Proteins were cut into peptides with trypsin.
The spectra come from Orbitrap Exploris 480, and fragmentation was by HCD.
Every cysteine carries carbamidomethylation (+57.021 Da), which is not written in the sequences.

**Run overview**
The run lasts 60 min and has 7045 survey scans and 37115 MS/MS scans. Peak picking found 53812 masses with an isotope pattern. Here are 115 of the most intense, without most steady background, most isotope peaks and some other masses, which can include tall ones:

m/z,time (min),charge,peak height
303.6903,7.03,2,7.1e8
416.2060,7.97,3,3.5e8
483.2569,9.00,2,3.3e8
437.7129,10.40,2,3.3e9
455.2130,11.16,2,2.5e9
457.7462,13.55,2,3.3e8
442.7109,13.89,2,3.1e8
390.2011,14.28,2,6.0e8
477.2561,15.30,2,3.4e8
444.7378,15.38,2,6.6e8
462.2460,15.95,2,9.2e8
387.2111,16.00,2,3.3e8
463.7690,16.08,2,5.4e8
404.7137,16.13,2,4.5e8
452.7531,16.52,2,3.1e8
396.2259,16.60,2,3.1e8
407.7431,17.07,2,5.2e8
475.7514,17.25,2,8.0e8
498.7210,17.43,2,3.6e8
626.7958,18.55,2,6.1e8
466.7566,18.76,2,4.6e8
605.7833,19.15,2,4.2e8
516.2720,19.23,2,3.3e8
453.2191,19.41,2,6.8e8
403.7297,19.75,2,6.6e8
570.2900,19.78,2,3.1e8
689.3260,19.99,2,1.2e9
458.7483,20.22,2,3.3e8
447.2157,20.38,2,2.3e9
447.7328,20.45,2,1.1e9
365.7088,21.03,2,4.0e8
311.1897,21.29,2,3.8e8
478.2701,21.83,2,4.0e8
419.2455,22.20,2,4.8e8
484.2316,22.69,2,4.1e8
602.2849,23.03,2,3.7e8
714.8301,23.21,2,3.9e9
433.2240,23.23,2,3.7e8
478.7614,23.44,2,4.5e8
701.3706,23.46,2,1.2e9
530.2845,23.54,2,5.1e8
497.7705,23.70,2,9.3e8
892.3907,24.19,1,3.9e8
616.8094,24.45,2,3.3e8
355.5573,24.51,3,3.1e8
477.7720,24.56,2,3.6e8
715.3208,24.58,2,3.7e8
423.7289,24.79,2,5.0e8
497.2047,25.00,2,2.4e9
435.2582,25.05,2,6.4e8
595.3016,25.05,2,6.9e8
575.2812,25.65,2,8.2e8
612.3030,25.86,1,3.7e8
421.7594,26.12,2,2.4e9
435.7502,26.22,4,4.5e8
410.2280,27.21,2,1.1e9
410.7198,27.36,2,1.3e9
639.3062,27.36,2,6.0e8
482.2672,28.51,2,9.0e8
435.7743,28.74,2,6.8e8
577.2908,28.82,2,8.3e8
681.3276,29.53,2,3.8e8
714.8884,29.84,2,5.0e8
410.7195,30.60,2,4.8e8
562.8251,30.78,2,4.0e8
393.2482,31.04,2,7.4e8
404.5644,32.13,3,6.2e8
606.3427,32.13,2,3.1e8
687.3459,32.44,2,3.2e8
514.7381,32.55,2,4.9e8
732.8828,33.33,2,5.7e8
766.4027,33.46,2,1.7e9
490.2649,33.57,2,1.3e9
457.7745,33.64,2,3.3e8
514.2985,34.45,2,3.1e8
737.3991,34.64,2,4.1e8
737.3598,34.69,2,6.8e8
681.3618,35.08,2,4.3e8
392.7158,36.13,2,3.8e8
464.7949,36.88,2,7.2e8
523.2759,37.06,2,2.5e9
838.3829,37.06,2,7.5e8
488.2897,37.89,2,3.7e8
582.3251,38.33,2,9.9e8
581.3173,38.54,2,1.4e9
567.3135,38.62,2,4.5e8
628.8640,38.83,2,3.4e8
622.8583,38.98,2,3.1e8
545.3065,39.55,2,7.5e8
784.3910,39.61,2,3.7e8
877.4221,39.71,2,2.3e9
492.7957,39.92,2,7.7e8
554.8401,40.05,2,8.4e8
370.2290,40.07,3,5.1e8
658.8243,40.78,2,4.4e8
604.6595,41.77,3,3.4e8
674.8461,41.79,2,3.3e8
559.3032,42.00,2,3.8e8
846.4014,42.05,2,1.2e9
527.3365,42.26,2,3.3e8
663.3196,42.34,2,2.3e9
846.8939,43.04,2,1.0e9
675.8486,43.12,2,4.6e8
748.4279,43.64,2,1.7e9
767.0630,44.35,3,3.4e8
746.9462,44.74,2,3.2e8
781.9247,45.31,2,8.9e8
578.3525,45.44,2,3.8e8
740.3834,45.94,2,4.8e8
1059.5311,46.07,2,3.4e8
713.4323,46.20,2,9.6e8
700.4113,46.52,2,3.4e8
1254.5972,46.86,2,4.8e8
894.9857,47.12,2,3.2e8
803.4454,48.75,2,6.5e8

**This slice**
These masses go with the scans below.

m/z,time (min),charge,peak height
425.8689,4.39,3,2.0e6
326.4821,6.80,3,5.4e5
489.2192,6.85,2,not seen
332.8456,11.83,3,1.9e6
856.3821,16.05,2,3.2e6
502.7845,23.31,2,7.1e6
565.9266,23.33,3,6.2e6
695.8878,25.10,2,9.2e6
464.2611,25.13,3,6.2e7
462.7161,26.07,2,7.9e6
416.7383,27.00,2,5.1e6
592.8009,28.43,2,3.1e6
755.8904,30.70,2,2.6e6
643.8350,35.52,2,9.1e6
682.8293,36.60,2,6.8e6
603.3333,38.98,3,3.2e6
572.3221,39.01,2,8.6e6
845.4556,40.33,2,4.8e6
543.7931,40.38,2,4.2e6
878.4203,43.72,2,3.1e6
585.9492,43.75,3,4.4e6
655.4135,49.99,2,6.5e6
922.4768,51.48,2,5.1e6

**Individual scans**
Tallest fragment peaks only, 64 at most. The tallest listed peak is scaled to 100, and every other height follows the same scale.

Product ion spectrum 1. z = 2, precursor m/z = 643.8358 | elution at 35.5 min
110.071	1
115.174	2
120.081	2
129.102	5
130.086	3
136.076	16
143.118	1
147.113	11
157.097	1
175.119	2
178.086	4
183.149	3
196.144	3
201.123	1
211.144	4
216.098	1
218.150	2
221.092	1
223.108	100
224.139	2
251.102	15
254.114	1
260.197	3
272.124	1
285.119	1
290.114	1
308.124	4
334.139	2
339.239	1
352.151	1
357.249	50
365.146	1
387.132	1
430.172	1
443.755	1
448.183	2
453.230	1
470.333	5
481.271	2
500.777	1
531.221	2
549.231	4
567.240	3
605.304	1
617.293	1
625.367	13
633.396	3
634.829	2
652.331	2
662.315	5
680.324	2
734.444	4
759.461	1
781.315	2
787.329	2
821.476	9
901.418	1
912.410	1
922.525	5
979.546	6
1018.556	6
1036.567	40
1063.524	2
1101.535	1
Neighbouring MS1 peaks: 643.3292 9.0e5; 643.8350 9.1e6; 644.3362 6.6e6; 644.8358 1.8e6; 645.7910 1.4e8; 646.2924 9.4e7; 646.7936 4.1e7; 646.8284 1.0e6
Likeliest peptide: SYGGTSTYIPLK - 99%
Fragment assignments: y1-H2O = 129.102, y1-NH3 = 130.086, imm. Y = 136.076, y1 = 147.113, internal IP-CO = 183.149, internal IP = 211.144, internal GGT = 216.098, internal YG = 221.092, a2 = 223.108, b2 = 251.102, y2 = 260.197, b3-H2O = 290.114, b3 = 308.124, internal STY-H2O = 334.139, y3-H2O = 339.239, internal STY = 352.151, y3 = 357.249, b4 = 365.146, b5-H2O = 448.183, y4 = 470.333, y9-H2O++ = 481.271, y5 = 633.396, precursor-H2O++ = 634.829, y6 = 734.444, y7 = 821.476, b9-H2O = 912.410, y8 = 922.525, y9 = 979.546, y10-H2O = 1018.556, y10 = 1036.567

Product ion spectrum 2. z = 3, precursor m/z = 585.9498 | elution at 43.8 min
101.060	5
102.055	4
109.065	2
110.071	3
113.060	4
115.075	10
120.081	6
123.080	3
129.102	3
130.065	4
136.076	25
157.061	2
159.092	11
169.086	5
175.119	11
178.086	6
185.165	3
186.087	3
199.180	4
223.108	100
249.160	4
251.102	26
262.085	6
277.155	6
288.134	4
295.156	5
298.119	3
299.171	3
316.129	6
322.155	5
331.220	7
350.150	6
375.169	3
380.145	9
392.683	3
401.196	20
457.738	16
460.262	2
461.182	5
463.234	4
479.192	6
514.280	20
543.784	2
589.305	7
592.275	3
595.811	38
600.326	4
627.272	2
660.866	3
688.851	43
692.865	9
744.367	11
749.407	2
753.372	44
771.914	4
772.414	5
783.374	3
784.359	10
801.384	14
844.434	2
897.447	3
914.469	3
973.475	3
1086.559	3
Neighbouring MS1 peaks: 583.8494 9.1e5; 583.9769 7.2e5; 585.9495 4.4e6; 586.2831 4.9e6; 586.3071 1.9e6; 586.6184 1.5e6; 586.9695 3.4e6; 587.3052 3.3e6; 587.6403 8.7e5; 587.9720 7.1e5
Likeliest peptide: SYEWYLLPDEERR - 99%
Fragment assignments: imm. E = 102.055, imm. Y = 136.076, imm. W = 159.092, y1 = 175.119, a2 = 223.108, internal YL-CO = 249.160, b2 = 251.102, internal YL = 277.155, internal EW-CO = 288.134, y4++ = 295.156, internal EW-H2O = 298.119, internal EW = 316.129, internal WY-CO = 322.155, y2 = 331.220, internal WY = 350.150, b3 = 380.145, y6-NH3++ = 392.683, y6++ = 401.196, y7++ = 457.738, y3 = 460.262, internal YEW-H2O = 461.182, internal WYL = 463.234, internal YEW = 479.192, y8++ = 514.280, y4 = 589.305, internal EWYL = 592.275, y9++ = 595.811, internal PDEER = 627.272, y10++ = 688.851, y11-H2O++ = 744.367, y11++ = 753.372, y6-H2O = 783.374, y6-NH3 = 784.359, y6 = 801.384, y7-NH3 = 897.447, y7 = 914.469

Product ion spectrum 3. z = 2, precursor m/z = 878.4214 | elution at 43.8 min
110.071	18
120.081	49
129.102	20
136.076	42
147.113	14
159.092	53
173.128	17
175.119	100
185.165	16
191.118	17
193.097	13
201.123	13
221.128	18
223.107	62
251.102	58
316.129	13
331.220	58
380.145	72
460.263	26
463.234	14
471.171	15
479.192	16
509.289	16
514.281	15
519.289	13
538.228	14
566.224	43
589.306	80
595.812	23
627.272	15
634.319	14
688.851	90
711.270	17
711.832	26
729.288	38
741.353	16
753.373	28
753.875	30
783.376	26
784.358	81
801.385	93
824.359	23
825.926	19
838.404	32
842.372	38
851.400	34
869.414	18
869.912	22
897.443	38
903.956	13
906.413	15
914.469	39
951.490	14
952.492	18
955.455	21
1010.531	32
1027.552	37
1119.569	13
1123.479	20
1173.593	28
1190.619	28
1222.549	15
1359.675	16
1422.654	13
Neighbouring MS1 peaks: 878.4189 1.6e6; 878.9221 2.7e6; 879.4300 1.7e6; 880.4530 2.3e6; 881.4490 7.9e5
The same neutral mass as scan 2, at another charge and at about the same time. Recurring here: scan 2's y3, y4, y6, y7, y8++, y9++, y10++ and y11++.
Likeliest peptide: SYEWYLLPDEERR - 99%
Fragment assignments: imm. Y = 136.076, imm. W = 159.092, y1 = 175.119, a2 = 223.107, b2 = 251.102, internal EW = 316.129, y2 = 331.220, b3 = 380.145, y3 = 460.263, internal WYL = 463.234, internal PDEE = 471.171, internal YEW = 479.192, y8++ = 514.281, a4 = 538.228, b4 = 566.224, y4 = 589.306, y9++ = 595.812, internal PDEER = 627.272, y10++ = 688.851, b5 = 729.288, y11++ = 753.373, y11++ iso1 = 753.875, y6-H2O = 783.376, y6-NH3 = 784.358, y6 = 801.385, b6-H2O = 824.359, b6 = 842.372, precursor-H2O++ = 869.414, precursor-NH3++ = 869.912, y7-NH3 = 897.443, y7 = 914.469, b7 = 955.455, y8-NH3 = 1010.531, y8 = 1027.552, y9-NH3 = 1173.593, y9 = 1190.619, y10-NH3 = 1359.675

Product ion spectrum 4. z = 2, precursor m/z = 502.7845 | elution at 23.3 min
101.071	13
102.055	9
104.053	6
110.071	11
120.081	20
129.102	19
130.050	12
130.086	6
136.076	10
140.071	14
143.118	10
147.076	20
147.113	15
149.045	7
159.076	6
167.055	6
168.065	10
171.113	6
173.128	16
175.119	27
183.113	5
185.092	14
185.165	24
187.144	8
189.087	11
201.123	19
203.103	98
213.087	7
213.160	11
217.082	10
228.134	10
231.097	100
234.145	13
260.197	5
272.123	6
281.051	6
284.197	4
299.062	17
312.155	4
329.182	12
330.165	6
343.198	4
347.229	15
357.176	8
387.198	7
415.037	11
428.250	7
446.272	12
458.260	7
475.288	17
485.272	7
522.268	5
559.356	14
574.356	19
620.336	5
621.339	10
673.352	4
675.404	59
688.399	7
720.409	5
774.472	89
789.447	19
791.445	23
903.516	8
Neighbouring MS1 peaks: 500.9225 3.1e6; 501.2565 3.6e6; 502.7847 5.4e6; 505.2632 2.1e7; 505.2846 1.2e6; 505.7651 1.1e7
Likeliest peptide: TEVTVQLSK - 99%
Fragment assignments: imm. Q = 101.071, imm. E = 102.055, y1-H2O = 129.102, y1-NH3 = 130.086, y1 = 147.113, internal VT-CO = 173.128, internal VT-H2O = 183.113, internal VT = 201.123, a2 = 203.103, b2-H2O = 213.087, internal VQ = 228.134, b2 = 231.097, y2 = 234.145, b3-H2O = 312.155, internal TVQ = 329.182, b3 = 330.165, y3 = 347.229, internal VTVQ = 428.250, y4-NH3 = 458.260, y4 = 475.288, y5 = 574.356, y6 = 675.404, y7 = 774.472, y8 = 903.516

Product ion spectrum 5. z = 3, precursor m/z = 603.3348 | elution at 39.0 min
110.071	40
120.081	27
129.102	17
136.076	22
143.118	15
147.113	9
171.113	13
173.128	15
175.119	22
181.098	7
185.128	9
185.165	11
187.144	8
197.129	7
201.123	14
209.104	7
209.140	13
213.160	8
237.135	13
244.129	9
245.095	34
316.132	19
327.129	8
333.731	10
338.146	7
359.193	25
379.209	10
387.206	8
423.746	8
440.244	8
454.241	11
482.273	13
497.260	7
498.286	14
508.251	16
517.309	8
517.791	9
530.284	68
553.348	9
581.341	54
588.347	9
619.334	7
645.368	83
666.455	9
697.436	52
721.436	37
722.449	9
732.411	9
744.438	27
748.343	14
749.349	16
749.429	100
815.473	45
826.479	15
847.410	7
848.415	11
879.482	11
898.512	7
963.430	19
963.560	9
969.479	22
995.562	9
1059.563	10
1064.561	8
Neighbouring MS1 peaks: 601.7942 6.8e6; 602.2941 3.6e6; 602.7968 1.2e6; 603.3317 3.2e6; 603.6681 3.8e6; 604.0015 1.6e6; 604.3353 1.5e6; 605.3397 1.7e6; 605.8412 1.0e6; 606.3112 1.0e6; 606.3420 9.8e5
Likeliest peptide: DRLPVPAPM(ox)AVGAIQTR - 99%
Fragment assignments: internal AV-CO = 143.118, internal AV = 171.113, y1 = 175.119, internal AI = 185.128, internal PV = 197.129, internal PM(ox) = 245.095, internal APM(ox) = 316.132, b8++ = 423.746, b4 = 482.273, b9++ = 497.260, y10-CH4SO++ = 498.286, y4 = 517.309, y10++ = 530.284, a5 = 553.348, b5 = 581.341, y5 = 588.347, y6 = 645.368, a7 = 721.436, b7-NH3 = 732.411, y7 = 744.438, b7 = 749.429, y8 = 815.473, y9-CH4SO = 898.512, y10-CH4SO = 995.562, y10 = 1059.563, b10 = 1064.561

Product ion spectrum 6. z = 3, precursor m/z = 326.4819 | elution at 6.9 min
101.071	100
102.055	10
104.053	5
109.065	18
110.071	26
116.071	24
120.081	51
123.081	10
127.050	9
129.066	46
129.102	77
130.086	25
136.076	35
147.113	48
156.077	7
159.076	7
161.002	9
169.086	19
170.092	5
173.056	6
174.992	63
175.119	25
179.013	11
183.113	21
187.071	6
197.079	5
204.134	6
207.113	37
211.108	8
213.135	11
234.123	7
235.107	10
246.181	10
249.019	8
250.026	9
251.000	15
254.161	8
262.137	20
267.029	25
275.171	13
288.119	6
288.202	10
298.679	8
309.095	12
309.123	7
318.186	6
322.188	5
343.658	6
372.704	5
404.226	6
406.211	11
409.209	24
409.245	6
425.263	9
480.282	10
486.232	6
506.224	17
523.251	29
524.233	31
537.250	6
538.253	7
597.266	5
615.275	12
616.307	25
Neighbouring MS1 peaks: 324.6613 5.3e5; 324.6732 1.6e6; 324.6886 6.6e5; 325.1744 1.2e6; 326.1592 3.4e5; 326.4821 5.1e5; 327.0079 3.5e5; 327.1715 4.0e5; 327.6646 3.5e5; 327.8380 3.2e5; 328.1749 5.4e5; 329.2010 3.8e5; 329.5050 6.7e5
Likeliest peptide: SFGAEDSHK - 99%
Fragment assignments: imm. E = 102.055, imm. H = 110.071, imm. F = 120.081, y1-H2O = 129.102, y1-NH3 = 130.086, y1 = 147.113, a2 = 207.113, b2 = 235.107, y6++ = 343.658, y4 = 486.232, y5-H2O = 597.266, y5 = 615.275

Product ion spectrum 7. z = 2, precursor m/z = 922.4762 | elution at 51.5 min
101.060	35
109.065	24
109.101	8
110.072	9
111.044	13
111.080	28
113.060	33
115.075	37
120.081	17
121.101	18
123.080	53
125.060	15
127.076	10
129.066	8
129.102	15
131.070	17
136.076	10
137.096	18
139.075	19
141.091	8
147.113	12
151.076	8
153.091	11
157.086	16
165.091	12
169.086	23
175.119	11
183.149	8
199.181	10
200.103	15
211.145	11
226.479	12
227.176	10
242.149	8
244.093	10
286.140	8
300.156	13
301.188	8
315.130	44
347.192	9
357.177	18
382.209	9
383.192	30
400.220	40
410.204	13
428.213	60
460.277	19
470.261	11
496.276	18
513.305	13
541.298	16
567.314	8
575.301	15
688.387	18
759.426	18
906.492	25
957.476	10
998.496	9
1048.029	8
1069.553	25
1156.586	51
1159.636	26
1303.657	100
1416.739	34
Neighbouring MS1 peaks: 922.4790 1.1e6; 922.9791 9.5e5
Likeliest peptide: AGADLIFSYFALDLAEK - 99%
Fragment assignments: imm. F = 120.081, b2 = 129.066, y1-H2O = 129.102, imm. Y = 136.076, y1 = 147.113, internal LI-CO = 199.181, b3 = 200.103, internal LI = 227.176, internal GAD = 244.093, internal ADL = 300.156, b4 = 315.130, y3 = 347.192, internal GADL = 357.177, a5 = 400.220, b5-H2O = 410.204, b5 = 428.213, y4 = 460.277, a6 = 513.305, b6 = 541.298, y5 = 575.301, y6 = 688.387, y7 = 759.426, y8 = 906.492, y9 = 1069.553, y11 = 1303.657, y12 = 1416.739

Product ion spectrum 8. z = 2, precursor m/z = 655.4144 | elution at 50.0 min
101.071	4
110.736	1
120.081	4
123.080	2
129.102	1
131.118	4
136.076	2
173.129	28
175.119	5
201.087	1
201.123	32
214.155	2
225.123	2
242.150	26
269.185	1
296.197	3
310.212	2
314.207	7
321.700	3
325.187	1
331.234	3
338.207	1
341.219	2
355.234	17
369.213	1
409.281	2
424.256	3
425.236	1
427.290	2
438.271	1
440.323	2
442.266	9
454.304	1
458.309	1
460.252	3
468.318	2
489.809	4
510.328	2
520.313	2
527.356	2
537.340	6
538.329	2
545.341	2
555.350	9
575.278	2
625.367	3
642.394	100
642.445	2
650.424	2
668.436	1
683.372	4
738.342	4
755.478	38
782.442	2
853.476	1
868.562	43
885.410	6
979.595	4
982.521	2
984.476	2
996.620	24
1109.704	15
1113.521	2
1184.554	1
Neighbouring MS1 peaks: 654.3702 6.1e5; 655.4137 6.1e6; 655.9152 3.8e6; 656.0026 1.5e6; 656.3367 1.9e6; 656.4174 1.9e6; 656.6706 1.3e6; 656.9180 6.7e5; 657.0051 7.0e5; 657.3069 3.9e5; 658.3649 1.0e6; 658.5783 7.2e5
Likeliest peptide: TVLQLIPSGILR - 75% / anything else - 25%
Fragment assignments: imm. Q = 101.071, a2 = 173.129, y1 = 175.119, b2 = 201.123, internal LQ-CO = 214.155, internal LQ = 242.150, b3-H2O = 296.197, b3 = 314.207, y6++ = 321.700, internal VLQ = 341.219, internal LQL = 355.234, b4-H2O = 424.256, b4-NH3 = 425.236, b4 = 442.266, internal VLQL = 454.304, y4 = 458.309, internal LQLI = 468.318, y9-H2O++ = 489.809, a5 = 527.356, b5-H2O = 537.340, b5-NH3 = 538.329, y5 = 545.341, b5 = 555.350, y6-NH3 = 625.367, y6 = 642.394, b6-H2O = 650.424, b6 = 668.436, y7 = 755.478, y8 = 868.562, y9-NH3 = 979.595, y9 = 996.620, y10 = 1109.704

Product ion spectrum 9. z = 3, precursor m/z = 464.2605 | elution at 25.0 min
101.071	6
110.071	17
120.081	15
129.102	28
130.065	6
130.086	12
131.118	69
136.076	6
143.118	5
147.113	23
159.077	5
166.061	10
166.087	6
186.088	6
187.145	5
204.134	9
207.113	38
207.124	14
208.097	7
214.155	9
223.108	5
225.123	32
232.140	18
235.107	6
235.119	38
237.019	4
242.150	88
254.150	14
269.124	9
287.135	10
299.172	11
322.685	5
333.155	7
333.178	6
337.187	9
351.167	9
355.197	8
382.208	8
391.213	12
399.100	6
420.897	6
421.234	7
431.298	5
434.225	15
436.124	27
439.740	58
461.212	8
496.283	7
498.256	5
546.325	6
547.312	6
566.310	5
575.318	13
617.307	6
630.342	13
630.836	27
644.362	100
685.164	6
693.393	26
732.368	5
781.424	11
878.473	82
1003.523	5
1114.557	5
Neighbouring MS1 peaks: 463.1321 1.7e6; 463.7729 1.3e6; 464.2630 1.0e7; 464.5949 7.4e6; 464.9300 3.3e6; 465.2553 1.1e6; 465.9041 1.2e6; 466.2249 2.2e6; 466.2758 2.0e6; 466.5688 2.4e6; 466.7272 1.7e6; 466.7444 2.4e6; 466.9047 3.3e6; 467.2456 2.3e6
Likeliest peptide: IQGTIPHPITGEK - 99%
Fragment assignments: imm. Q = 101.071, imm. H = 110.071, y1-H2O = 129.102, y1-NH3 = 130.086, y1 = 147.113, internal GT = 159.077, internal QG = 186.088, internal PH-CO = 207.124, a2 = 214.155, b2-NH3 = 225.123, internal PH = 235.119, b2 = 242.150, internal QGT-H2O = 269.124, internal QGT = 287.135, b3 = 299.172, y6++ = 322.685, y3 = 333.178, b4-H2O = 382.208, y7++ = 391.213, y4 = 434.225, y8++ = 439.740, y9++ = 496.283, internal PITGE = 498.256, y5 = 547.312, y11-H2O++ = 566.310, y11++ = 575.318, y12-H2O++ = 630.342, y12-NH3++ = 630.836, y6 = 644.362, y7 = 781.424, y8 = 878.473

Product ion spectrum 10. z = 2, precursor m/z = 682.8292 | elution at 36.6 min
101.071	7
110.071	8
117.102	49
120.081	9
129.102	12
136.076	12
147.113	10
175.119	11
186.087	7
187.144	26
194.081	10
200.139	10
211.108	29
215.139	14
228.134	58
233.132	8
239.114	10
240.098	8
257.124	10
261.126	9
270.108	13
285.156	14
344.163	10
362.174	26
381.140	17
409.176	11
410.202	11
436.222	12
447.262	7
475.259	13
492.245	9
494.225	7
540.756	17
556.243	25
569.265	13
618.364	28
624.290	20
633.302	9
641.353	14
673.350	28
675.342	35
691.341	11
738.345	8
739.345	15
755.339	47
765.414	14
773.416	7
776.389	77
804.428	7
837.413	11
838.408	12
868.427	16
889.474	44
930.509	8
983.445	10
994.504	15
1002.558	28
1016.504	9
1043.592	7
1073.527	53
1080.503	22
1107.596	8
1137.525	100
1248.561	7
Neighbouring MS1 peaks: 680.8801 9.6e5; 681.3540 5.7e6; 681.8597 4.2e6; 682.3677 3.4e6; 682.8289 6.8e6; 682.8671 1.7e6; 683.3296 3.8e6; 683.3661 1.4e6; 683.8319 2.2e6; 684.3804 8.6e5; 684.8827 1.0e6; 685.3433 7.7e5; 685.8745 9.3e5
Likeliest peptide: VQGPDLAQFM(ox)DK - 99%
Fragment assignments: imm. Q = 101.071, imm. F = 120.081, y1-H2O = 129.102, y1 = 147.113, a2 = 200.139, b2-NH3 = 211.108, b2 = 228.134, internal GPD = 270.108, b3 = 285.156, y3 = 409.176, y4-CH4SO = 492.245, y9++ = 540.756, y4 = 556.243, y10++ = 569.265, y11-H2O++ = 624.290, y11++ = 633.302, y6-CH4SO = 691.341, y6 = 755.339, y7-CH4SO = 804.428, y7 = 868.427, y8 = 983.445, y9-CH4SO = 1016.504, y10-CH4SO = 1073.527, y9 = 1080.503, y10 = 1137.525, y11-NH3 = 1248.561
Apparently also in the isolation window: LTM(ox)LLTGTDNIR, charge 2, m/z 682.37; its peaks: y1 = 175.119, b2 = 215.139, b3 = 362.174, b4 = 475.259, y6 = 675.342, y7 = 776.389, y8 = 889.474, y9 = 1002.558

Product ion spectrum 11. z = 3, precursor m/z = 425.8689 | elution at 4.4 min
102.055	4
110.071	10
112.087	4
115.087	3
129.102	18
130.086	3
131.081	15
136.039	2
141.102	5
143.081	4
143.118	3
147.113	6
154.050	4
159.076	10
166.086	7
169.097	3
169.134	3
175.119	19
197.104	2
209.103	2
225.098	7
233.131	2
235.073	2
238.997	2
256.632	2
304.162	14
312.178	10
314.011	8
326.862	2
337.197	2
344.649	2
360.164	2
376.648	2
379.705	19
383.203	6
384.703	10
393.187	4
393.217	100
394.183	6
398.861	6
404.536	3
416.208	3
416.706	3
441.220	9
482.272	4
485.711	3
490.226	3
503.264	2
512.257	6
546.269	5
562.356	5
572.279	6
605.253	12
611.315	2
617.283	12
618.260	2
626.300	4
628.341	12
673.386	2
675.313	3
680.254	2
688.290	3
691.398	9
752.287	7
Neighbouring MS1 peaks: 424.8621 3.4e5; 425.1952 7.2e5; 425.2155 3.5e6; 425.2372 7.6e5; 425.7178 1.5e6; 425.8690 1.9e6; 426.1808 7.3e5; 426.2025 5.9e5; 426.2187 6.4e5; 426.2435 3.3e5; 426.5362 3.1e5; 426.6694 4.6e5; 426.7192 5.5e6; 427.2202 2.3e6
Likeliest peptide: KLNM(ox)M(ox)NAEHR - 90%
Fragment assignments: imm. E = 102.055, imm. H = 110.071, imm. R-NH3 = 112.087, y1 = 175.119, y4++ = 256.632, y2 = 312.178, precursor-CH4SO+++ = 404.536, y3 = 441.220, b4 = 503.264, y4 = 512.257, y5 = 626.300

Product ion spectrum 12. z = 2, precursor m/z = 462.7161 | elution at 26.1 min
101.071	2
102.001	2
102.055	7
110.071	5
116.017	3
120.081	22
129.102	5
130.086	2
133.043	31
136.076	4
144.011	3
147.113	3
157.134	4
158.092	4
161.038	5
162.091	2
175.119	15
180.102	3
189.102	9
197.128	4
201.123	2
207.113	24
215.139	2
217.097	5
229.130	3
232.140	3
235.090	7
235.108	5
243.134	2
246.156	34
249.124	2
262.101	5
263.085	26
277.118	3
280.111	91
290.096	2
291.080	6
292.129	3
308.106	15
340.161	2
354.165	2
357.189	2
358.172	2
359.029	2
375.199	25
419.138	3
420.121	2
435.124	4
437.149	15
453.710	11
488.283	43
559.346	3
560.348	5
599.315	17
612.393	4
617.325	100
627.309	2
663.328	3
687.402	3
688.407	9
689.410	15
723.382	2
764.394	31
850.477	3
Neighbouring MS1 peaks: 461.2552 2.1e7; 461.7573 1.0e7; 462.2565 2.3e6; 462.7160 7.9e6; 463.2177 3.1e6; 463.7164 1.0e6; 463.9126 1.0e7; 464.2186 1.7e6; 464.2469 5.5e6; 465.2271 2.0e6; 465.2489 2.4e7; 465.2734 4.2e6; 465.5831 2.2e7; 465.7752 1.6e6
Likeliest peptide: CFEIEAR - 99%
Fragment assignments: imm. E = 102.055, imm. F = 120.081, a1 = 133.043, y1-NH3 = 158.092, y1 = 175.119, internal EI-CO = 215.139, y2-NH3 = 229.130, internal EI = 243.134, y2 = 246.156, internal FE-CO = 249.124, internal FE = 277.118, a2 = 280.111, b2-H2O = 290.096, b2 = 308.106, y3-H2O = 357.189, y3-NH3 = 358.172, y3 = 375.199, b3-H2O = 419.138, b3 = 437.149, precursor-H2O++ = 453.710, y4 = 488.283, y5-H2O = 599.315, y5 = 617.325, y6 = 764.394

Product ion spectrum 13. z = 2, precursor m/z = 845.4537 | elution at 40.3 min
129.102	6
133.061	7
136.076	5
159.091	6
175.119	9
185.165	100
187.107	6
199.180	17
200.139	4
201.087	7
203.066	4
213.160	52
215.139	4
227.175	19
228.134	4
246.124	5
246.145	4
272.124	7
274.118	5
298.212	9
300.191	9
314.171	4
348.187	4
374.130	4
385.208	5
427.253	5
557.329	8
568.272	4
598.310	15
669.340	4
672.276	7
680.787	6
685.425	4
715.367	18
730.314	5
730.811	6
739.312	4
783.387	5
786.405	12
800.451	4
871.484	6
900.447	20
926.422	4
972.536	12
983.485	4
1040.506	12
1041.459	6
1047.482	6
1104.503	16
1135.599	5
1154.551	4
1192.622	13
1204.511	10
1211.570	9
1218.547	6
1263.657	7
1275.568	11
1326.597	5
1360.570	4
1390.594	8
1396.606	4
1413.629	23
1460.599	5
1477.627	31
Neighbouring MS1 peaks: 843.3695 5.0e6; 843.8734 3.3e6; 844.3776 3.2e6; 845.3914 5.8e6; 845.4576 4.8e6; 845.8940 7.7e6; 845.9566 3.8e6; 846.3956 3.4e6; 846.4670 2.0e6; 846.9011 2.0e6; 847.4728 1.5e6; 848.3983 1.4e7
Likeliest peptide: unidentified

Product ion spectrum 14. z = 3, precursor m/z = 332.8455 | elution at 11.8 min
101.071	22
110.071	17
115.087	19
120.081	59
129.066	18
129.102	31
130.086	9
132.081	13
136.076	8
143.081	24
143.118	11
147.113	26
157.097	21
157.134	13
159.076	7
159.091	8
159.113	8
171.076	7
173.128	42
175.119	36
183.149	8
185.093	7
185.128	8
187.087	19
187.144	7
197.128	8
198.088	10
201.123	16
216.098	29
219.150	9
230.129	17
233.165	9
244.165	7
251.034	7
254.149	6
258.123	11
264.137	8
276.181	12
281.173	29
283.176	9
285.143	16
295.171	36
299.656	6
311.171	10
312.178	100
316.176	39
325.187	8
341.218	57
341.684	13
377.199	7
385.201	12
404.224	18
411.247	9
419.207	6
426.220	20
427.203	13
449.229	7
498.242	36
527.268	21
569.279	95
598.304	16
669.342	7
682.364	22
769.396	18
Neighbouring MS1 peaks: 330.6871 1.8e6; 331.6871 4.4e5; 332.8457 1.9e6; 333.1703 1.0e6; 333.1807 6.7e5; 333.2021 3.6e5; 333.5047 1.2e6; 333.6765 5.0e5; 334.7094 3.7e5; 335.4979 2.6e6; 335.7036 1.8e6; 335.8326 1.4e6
Likeliest peptide: VGASLAADHR - 99%
Fragment assignments: imm. H = 110.071, a2 = 129.102, b2 = 157.097, y1 = 175.119, internal GAS-H2O = 198.088, internal GAS = 216.098, y5++ = 285.143, y2 = 312.178, y6++ = 341.684, y7++ = 385.201, y3 = 427.203, y9++ = 449.229, y4 = 498.242, y5 = 569.279, y6 = 682.364, y7 = 769.396
Apparently also in the isolation window: AWAAATGGHR, charge 3, m/z 333.17; its peaks: b2 = 258.123, y4 = 426.220, y5 = 527.268, y6 = 598.304, y7 = 669.342

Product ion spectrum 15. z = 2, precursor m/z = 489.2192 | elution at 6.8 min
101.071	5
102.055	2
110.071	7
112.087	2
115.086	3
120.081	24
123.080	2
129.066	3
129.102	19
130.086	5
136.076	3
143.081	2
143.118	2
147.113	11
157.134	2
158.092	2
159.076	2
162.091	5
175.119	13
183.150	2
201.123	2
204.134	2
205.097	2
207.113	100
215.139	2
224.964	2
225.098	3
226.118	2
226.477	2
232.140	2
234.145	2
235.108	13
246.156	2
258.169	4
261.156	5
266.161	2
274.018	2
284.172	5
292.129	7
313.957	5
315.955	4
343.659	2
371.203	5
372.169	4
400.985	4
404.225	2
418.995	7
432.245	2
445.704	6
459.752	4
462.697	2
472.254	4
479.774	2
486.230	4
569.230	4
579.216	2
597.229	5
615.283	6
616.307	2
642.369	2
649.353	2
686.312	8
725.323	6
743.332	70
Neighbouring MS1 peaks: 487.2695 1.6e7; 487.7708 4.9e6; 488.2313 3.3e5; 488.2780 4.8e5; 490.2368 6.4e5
Same neutral mass as scan 6, at another charge and at about the same time. Recurring here: that scan's b2, y1, y4 and y6++.
Likeliest peptide: SFGAEDSHK - 99%
Fragment assignments: internal GA-CO = 101.071, imm. E = 102.055, imm. H = 110.071, imm. F = 120.081, internal GA = 129.066, y1-H2O = 129.102, y1-NH3 = 130.086, y1 = 147.113, internal FG = 205.097, a2 = 207.113, internal SH = 225.098, b2 = 235.108, y2-H2O = 266.161, y2 = 284.172, b3 = 292.129, y6++ = 343.659, y3 = 371.203, y7++ = 372.169, y8++ = 445.704, y4 = 486.230, y6 = 686.312, y7-H2O = 725.323, y7 = 743.332

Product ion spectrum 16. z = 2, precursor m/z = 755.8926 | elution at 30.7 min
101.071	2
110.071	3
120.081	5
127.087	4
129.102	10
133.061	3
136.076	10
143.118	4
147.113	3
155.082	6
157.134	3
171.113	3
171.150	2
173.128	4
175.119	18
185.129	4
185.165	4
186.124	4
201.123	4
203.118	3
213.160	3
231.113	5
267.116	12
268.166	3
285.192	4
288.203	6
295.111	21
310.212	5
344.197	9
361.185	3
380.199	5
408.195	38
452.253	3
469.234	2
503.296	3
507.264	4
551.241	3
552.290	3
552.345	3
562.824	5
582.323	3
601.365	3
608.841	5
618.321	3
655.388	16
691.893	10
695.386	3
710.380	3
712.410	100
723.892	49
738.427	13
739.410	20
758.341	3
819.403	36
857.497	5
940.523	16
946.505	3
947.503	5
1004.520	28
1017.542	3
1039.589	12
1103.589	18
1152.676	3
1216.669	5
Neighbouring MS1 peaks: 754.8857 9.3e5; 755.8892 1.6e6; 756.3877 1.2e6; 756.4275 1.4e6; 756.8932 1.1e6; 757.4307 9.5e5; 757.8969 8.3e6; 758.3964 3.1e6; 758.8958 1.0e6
Likeliest peptide: M(ox)FIVGKPTIM(ox)GER - 99%
Fragment assignments: imm. F = 120.081, y1 = 175.119, b2-CH4SO = 231.113, a2 = 267.116, internal VGK = 285.192, b2 = 295.111, b3-CH4SO = 344.197, y3 = 361.185, a3 = 380.199, b3 = 408.195, b4 = 507.264, y11++ = 608.841, precursor-CH4SO++ = 723.892, y7 = 819.403, y9-CH4SO = 940.523, y8 = 947.503, y9 = 1004.520, y10-CH4SO = 1039.589, y10 = 1103.589, y11-CH4SO = 1152.676, y11 = 1216.669

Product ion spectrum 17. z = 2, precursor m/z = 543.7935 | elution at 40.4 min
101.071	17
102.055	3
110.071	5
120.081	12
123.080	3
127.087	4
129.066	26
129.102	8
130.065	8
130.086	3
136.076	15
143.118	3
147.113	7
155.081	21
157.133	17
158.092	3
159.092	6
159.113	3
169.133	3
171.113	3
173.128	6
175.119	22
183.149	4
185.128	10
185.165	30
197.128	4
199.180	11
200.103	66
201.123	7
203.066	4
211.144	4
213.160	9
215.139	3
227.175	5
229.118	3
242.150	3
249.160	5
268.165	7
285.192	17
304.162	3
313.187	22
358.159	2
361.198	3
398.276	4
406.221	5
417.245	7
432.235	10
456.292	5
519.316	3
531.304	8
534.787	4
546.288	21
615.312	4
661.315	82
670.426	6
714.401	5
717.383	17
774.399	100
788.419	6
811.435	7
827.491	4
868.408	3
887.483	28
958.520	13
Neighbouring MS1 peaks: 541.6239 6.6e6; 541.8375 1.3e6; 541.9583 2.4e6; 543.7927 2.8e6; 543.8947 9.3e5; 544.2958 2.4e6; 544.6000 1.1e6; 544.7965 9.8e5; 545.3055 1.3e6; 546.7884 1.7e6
Likeliest peptide: GAALIDELER - 99%
Fragment assignments: a2 = 101.071, imm. E = 102.055, b2 = 129.066, internal AL-CO = 157.133, y1-NH3 = 158.092, y1 = 175.119, internal AL = 185.128, internal LI-CO = 199.180, b3 = 200.103, internal ID-CO = 201.123, internal LI = 227.175, internal ID = 229.118, a4 = 285.192, y2 = 304.162, b4 = 313.187, internal IDE = 358.159, y3 = 417.245, precursor-H2O++ = 534.787, y4 = 546.288, y5 = 661.315, y6 = 774.399, y7 = 887.483, y8 = 958.520

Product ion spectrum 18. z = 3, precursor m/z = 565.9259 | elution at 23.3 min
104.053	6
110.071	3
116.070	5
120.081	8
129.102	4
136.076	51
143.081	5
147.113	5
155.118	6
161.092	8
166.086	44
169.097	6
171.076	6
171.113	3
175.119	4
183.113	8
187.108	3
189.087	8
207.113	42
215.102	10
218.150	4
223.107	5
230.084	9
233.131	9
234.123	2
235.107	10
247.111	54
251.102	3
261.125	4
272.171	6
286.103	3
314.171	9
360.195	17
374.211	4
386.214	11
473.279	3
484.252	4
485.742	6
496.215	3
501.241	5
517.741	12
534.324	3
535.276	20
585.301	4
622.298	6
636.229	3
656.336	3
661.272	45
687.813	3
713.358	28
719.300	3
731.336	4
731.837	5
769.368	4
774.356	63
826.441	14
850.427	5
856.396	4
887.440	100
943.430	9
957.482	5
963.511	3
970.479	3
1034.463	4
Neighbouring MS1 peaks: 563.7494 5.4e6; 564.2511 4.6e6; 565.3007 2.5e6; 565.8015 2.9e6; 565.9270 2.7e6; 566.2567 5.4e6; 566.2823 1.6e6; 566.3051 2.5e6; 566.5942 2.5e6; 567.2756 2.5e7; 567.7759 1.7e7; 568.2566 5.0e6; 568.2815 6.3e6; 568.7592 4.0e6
Likeliest peptide: AYSTDSNMLGATHEAK - 99%
Fragment assignments: imm. M = 104.053, imm. H = 110.071, y1-H2O = 129.102, imm. Y = 136.076, y1 = 147.113, a2 = 207.113, y2 = 218.150, b2 = 235.107, y4 = 484.252, y5 = 585.301, y6 = 656.336, y13++ = 687.813, y7 = 713.358, y14++ = 731.336, y14++ iso1 = 731.837, y8 = 826.441, y9 = 957.482

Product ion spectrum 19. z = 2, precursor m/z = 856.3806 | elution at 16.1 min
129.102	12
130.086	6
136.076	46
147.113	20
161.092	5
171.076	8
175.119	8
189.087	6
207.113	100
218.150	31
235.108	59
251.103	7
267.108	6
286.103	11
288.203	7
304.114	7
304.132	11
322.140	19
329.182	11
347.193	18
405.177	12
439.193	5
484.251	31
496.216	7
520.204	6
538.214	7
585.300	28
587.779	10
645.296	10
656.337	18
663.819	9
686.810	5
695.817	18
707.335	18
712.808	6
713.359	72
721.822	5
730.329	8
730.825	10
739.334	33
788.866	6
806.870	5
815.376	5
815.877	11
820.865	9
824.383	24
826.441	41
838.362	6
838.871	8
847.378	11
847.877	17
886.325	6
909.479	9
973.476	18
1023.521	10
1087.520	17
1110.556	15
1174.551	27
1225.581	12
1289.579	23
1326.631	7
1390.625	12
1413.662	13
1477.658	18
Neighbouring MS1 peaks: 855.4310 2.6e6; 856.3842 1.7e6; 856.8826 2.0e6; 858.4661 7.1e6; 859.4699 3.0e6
Compared with scan 18, this peptide measures about 15.99 Da heavier. The peaks in common include scan 18's b2, y1, y2, y4, y5, y6, y7 and y8. Shifted by that mass, divided by the ion's charge: that scan's y9 to 973.476, y13++ to 695.817, y14++ to 739.334.
Likeliest peptide: AYSTDSNM(ox)LGATHEAK - 99%
Fragment assignments: y1-H2O = 129.102, y1-NH3 = 130.086, imm. Y = 136.076, y1 = 147.113, internal ST-CO = 161.092, internal ST-H2O = 171.076, internal ST = 189.087, a2 = 207.113, y2 = 218.150, b2 = 235.108, internal YS = 251.103, internal HE = 267.108, internal STD-H2O = 286.103, internal STD = 304.114, b3-H2O = 304.132, b3 = 322.140, y3-H2O = 329.182, y3 = 347.193, b4-H2O = 405.177, internal ATHE = 439.193, y4 = 484.251, b5-H2O = 520.204, b5 = 538.214, y5 = 585.300, y11++ = 587.779, y12++ = 645.296, y6 = 656.337, y13-CH4SO++ = 663.819, y13-H2O++ = 686.810, y13++ = 695.817, y14-CH4SO++ = 707.335, y7 = 713.359, y14-H2O++ = 730.329, y14-NH3++ = 730.825, y14++ = 739.334, y15-CH4SO++ = 788.866, y15++ = 820.865, precursor-CH4SO++ = 824.383, y8 = 826.441, precursor-H2O++ = 847.378, precursor-NH3++ = 847.877, b8 = 886.325, y9-CH4SO = 909.479, y9 = 973.476, y10-CH4SO = 1023.521, y10 = 1087.520, y11-CH4SO = 1110.556, y11 = 1174.551, y12-CH4SO = 1225.581, y12 = 1289.579, y13-CH4SO = 1326.631, y13 = 1390.625, y14-CH4SO = 1413.662, y14 = 1477.658

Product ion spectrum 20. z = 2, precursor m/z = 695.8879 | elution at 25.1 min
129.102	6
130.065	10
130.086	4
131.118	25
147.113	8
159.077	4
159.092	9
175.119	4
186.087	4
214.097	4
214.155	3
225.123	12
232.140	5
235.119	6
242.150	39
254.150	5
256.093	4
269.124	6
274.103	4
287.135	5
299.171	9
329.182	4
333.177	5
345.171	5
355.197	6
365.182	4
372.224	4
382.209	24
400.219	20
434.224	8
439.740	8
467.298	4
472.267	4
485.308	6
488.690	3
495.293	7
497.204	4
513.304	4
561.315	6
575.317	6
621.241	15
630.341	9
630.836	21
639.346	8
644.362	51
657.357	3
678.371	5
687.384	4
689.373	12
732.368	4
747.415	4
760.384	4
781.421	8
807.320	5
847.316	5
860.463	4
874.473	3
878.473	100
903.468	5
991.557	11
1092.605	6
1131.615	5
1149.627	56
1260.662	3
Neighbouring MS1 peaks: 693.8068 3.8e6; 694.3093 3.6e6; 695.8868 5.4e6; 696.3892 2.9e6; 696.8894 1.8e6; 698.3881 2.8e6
The same neutral mass as scan 9, in a different charge state and at about the same time. Shared peaks include scan 9's y1, y3, y4, y6, y7, y8, y8++ and y11++.
Likeliest peptide: IQGTIPHPITGEK - 99%
Fragment assignments: y1-H2O = 129.102, y1-NH3 = 130.086, y1 = 147.113, internal GT = 159.077, internal QG = 186.087, a2 = 214.155, b2-NH3 = 225.123, internal PH = 235.119, b2 = 242.150, internal QGT-H2O = 269.124, internal QGT = 287.135, b3 = 299.171, y3 = 333.177, a4 = 372.224, b4-H2O = 382.209, b4 = 400.219, y4 = 434.224, y8++ = 439.740, a5 = 485.308, b5-H2O = 495.293, b5 = 513.304, y11++ = 575.317, y12-H2O++ = 630.341, y12-NH3++ = 630.836, y12++ = 639.346, y6 = 644.362, b7 = 747.415, y7 = 781.421, y8-H2O = 860.463, y8 = 878.473, y9 = 991.557, y10 = 1092.605, y11-H2O = 1131.615, y11 = 1149.627, y12-NH3 = 1260.662

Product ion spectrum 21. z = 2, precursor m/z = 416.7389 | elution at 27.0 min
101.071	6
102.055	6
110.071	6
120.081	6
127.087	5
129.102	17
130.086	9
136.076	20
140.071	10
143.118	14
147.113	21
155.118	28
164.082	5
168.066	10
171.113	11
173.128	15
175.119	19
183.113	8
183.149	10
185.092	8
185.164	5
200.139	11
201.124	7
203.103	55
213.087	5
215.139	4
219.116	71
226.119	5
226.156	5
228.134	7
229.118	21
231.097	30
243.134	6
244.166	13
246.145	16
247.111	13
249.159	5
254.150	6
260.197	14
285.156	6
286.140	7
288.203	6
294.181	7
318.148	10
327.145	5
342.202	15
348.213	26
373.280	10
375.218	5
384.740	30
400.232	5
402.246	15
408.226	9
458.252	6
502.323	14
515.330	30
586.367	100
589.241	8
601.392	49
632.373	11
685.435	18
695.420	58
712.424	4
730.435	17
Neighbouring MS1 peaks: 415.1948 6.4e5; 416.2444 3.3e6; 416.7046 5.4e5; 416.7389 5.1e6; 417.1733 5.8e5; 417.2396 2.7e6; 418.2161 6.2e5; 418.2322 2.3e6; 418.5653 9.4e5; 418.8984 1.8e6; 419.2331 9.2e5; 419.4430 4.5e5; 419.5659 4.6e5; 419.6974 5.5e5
Likeliest peptide: M(ox)VALNLR - 99%
Fragment assignments: y1 = 175.119, b2-CH4SO = 183.113, a2 = 219.116, b2 = 247.111, b3-CH4SO = 254.150, y2 = 288.203, b3 = 318.148, precursor-CH4SO++ = 384.740, y3 = 402.246, precursor-NH3++ = 408.226, y4 = 515.330, y5 = 586.367, y6 = 685.435
Apparently also in the isolation window: TEVELLK, charge 2, m/z 416.24; its peaks: y1 = 147.113, b2 = 231.097, y2 = 260.197, y3 = 373.280, y4 = 502.323, y5 = 601.392, y6 = 730.435

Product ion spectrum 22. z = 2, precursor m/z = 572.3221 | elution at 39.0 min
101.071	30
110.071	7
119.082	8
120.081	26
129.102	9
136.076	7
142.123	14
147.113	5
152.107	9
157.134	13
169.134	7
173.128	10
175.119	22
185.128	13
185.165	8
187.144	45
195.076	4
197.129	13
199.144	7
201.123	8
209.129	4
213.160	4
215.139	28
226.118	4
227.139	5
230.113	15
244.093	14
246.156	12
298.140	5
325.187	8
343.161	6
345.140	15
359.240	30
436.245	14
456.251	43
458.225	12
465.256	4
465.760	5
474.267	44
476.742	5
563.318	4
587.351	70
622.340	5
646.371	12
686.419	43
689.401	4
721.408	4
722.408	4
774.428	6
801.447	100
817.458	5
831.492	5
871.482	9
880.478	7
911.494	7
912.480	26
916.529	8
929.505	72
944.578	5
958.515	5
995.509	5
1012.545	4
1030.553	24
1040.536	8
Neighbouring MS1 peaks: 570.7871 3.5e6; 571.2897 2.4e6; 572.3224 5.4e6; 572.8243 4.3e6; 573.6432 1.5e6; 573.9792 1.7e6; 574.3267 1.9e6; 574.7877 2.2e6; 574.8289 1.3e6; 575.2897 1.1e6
Likeliest peptide: LTQDVLDIAR - 99%
Fragment assignments: imm. Q = 101.071, internal IA-CO = 157.134, y1 = 175.119, internal IA = 185.128, internal VL-CO = 185.165, a2 = 187.144, b2-H2O = 197.129, internal VL = 213.160, b2 = 215.139, internal TQ = 230.113, internal QD = 244.093, y2 = 246.156, b3-H2O = 325.187, internal QDV = 343.161, internal TQD = 345.140, y3 = 359.240, b4 = 458.225, y8++ = 465.256, y8++ iso1 = 465.760, y4 = 474.267, precursor-H2O++ = 563.318, y5 = 587.351, y6 = 686.419, y7 = 801.447, b8-H2O = 880.478, y8-H2O = 911.494, y8-NH3 = 912.480, y8 = 929.505, y9-H2O = 1012.545, y9 = 1030.553

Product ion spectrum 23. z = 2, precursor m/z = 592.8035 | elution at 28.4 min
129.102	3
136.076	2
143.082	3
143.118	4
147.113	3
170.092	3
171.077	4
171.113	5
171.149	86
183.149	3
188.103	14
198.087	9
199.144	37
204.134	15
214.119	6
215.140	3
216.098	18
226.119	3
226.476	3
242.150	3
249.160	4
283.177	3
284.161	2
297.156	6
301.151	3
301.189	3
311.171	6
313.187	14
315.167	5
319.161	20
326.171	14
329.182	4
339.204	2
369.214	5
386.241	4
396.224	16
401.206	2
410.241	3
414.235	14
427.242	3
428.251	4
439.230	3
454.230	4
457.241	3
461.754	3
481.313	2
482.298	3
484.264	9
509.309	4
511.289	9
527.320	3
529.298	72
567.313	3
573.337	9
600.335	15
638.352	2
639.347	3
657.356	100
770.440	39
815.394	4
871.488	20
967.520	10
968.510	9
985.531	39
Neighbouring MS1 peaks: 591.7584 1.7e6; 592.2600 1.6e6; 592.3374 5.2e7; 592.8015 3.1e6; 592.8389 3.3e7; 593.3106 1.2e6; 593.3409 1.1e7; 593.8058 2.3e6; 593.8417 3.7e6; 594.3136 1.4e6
Likeliest peptide: unknown
Seems to contain ions of: VVNTLGAPIDGK, charge 2, m/z 592.34; its peaks: y1 = 147.113, b2 = 199.144, y2 = 204.134, b3 = 313.187, y3 = 319.161, b4 = 414.235, b5 = 527.320, y5 = 529.298, y6 = 600.335, y7 = 657.356, y8 = 770.440, y9 = 871.488, y10 = 985.531

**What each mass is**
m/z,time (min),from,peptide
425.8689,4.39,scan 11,KLNM(ox)M(ox)NAEHR
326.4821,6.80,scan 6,SFGAEDSHK
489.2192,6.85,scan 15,SFGAEDSHK
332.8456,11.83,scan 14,VGASLAADHR
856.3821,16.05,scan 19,AYSTDSNM(ox)LGATHEAK
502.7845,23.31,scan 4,TEVTVQLSK
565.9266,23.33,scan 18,AYSTDSNMLGATHEAK
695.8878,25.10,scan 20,IQGTIPHPITGEK
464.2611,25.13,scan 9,IQGTIPHPITGEK
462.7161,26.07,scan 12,CFEIEAR
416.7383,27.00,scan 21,M(ox)VALNLR
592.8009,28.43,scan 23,no label
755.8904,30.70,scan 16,M(ox)FIVGKPTIM(ox)GER
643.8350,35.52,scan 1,SYGGTSTYIPLK
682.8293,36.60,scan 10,VQGPDLAQFM(ox)DK
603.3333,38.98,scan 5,DRLPVPAPM(ox)AVGAIQTR
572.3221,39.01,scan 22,LTQDVLDIAR
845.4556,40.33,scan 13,no label
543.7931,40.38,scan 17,GAALIDELER
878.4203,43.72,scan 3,SYEWYLLPDEERR
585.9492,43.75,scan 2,SYEWYLLPDEERR
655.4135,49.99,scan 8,TVLQLIPSGILR (uncertain)
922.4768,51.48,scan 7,AGADLIFSYFALDLAEK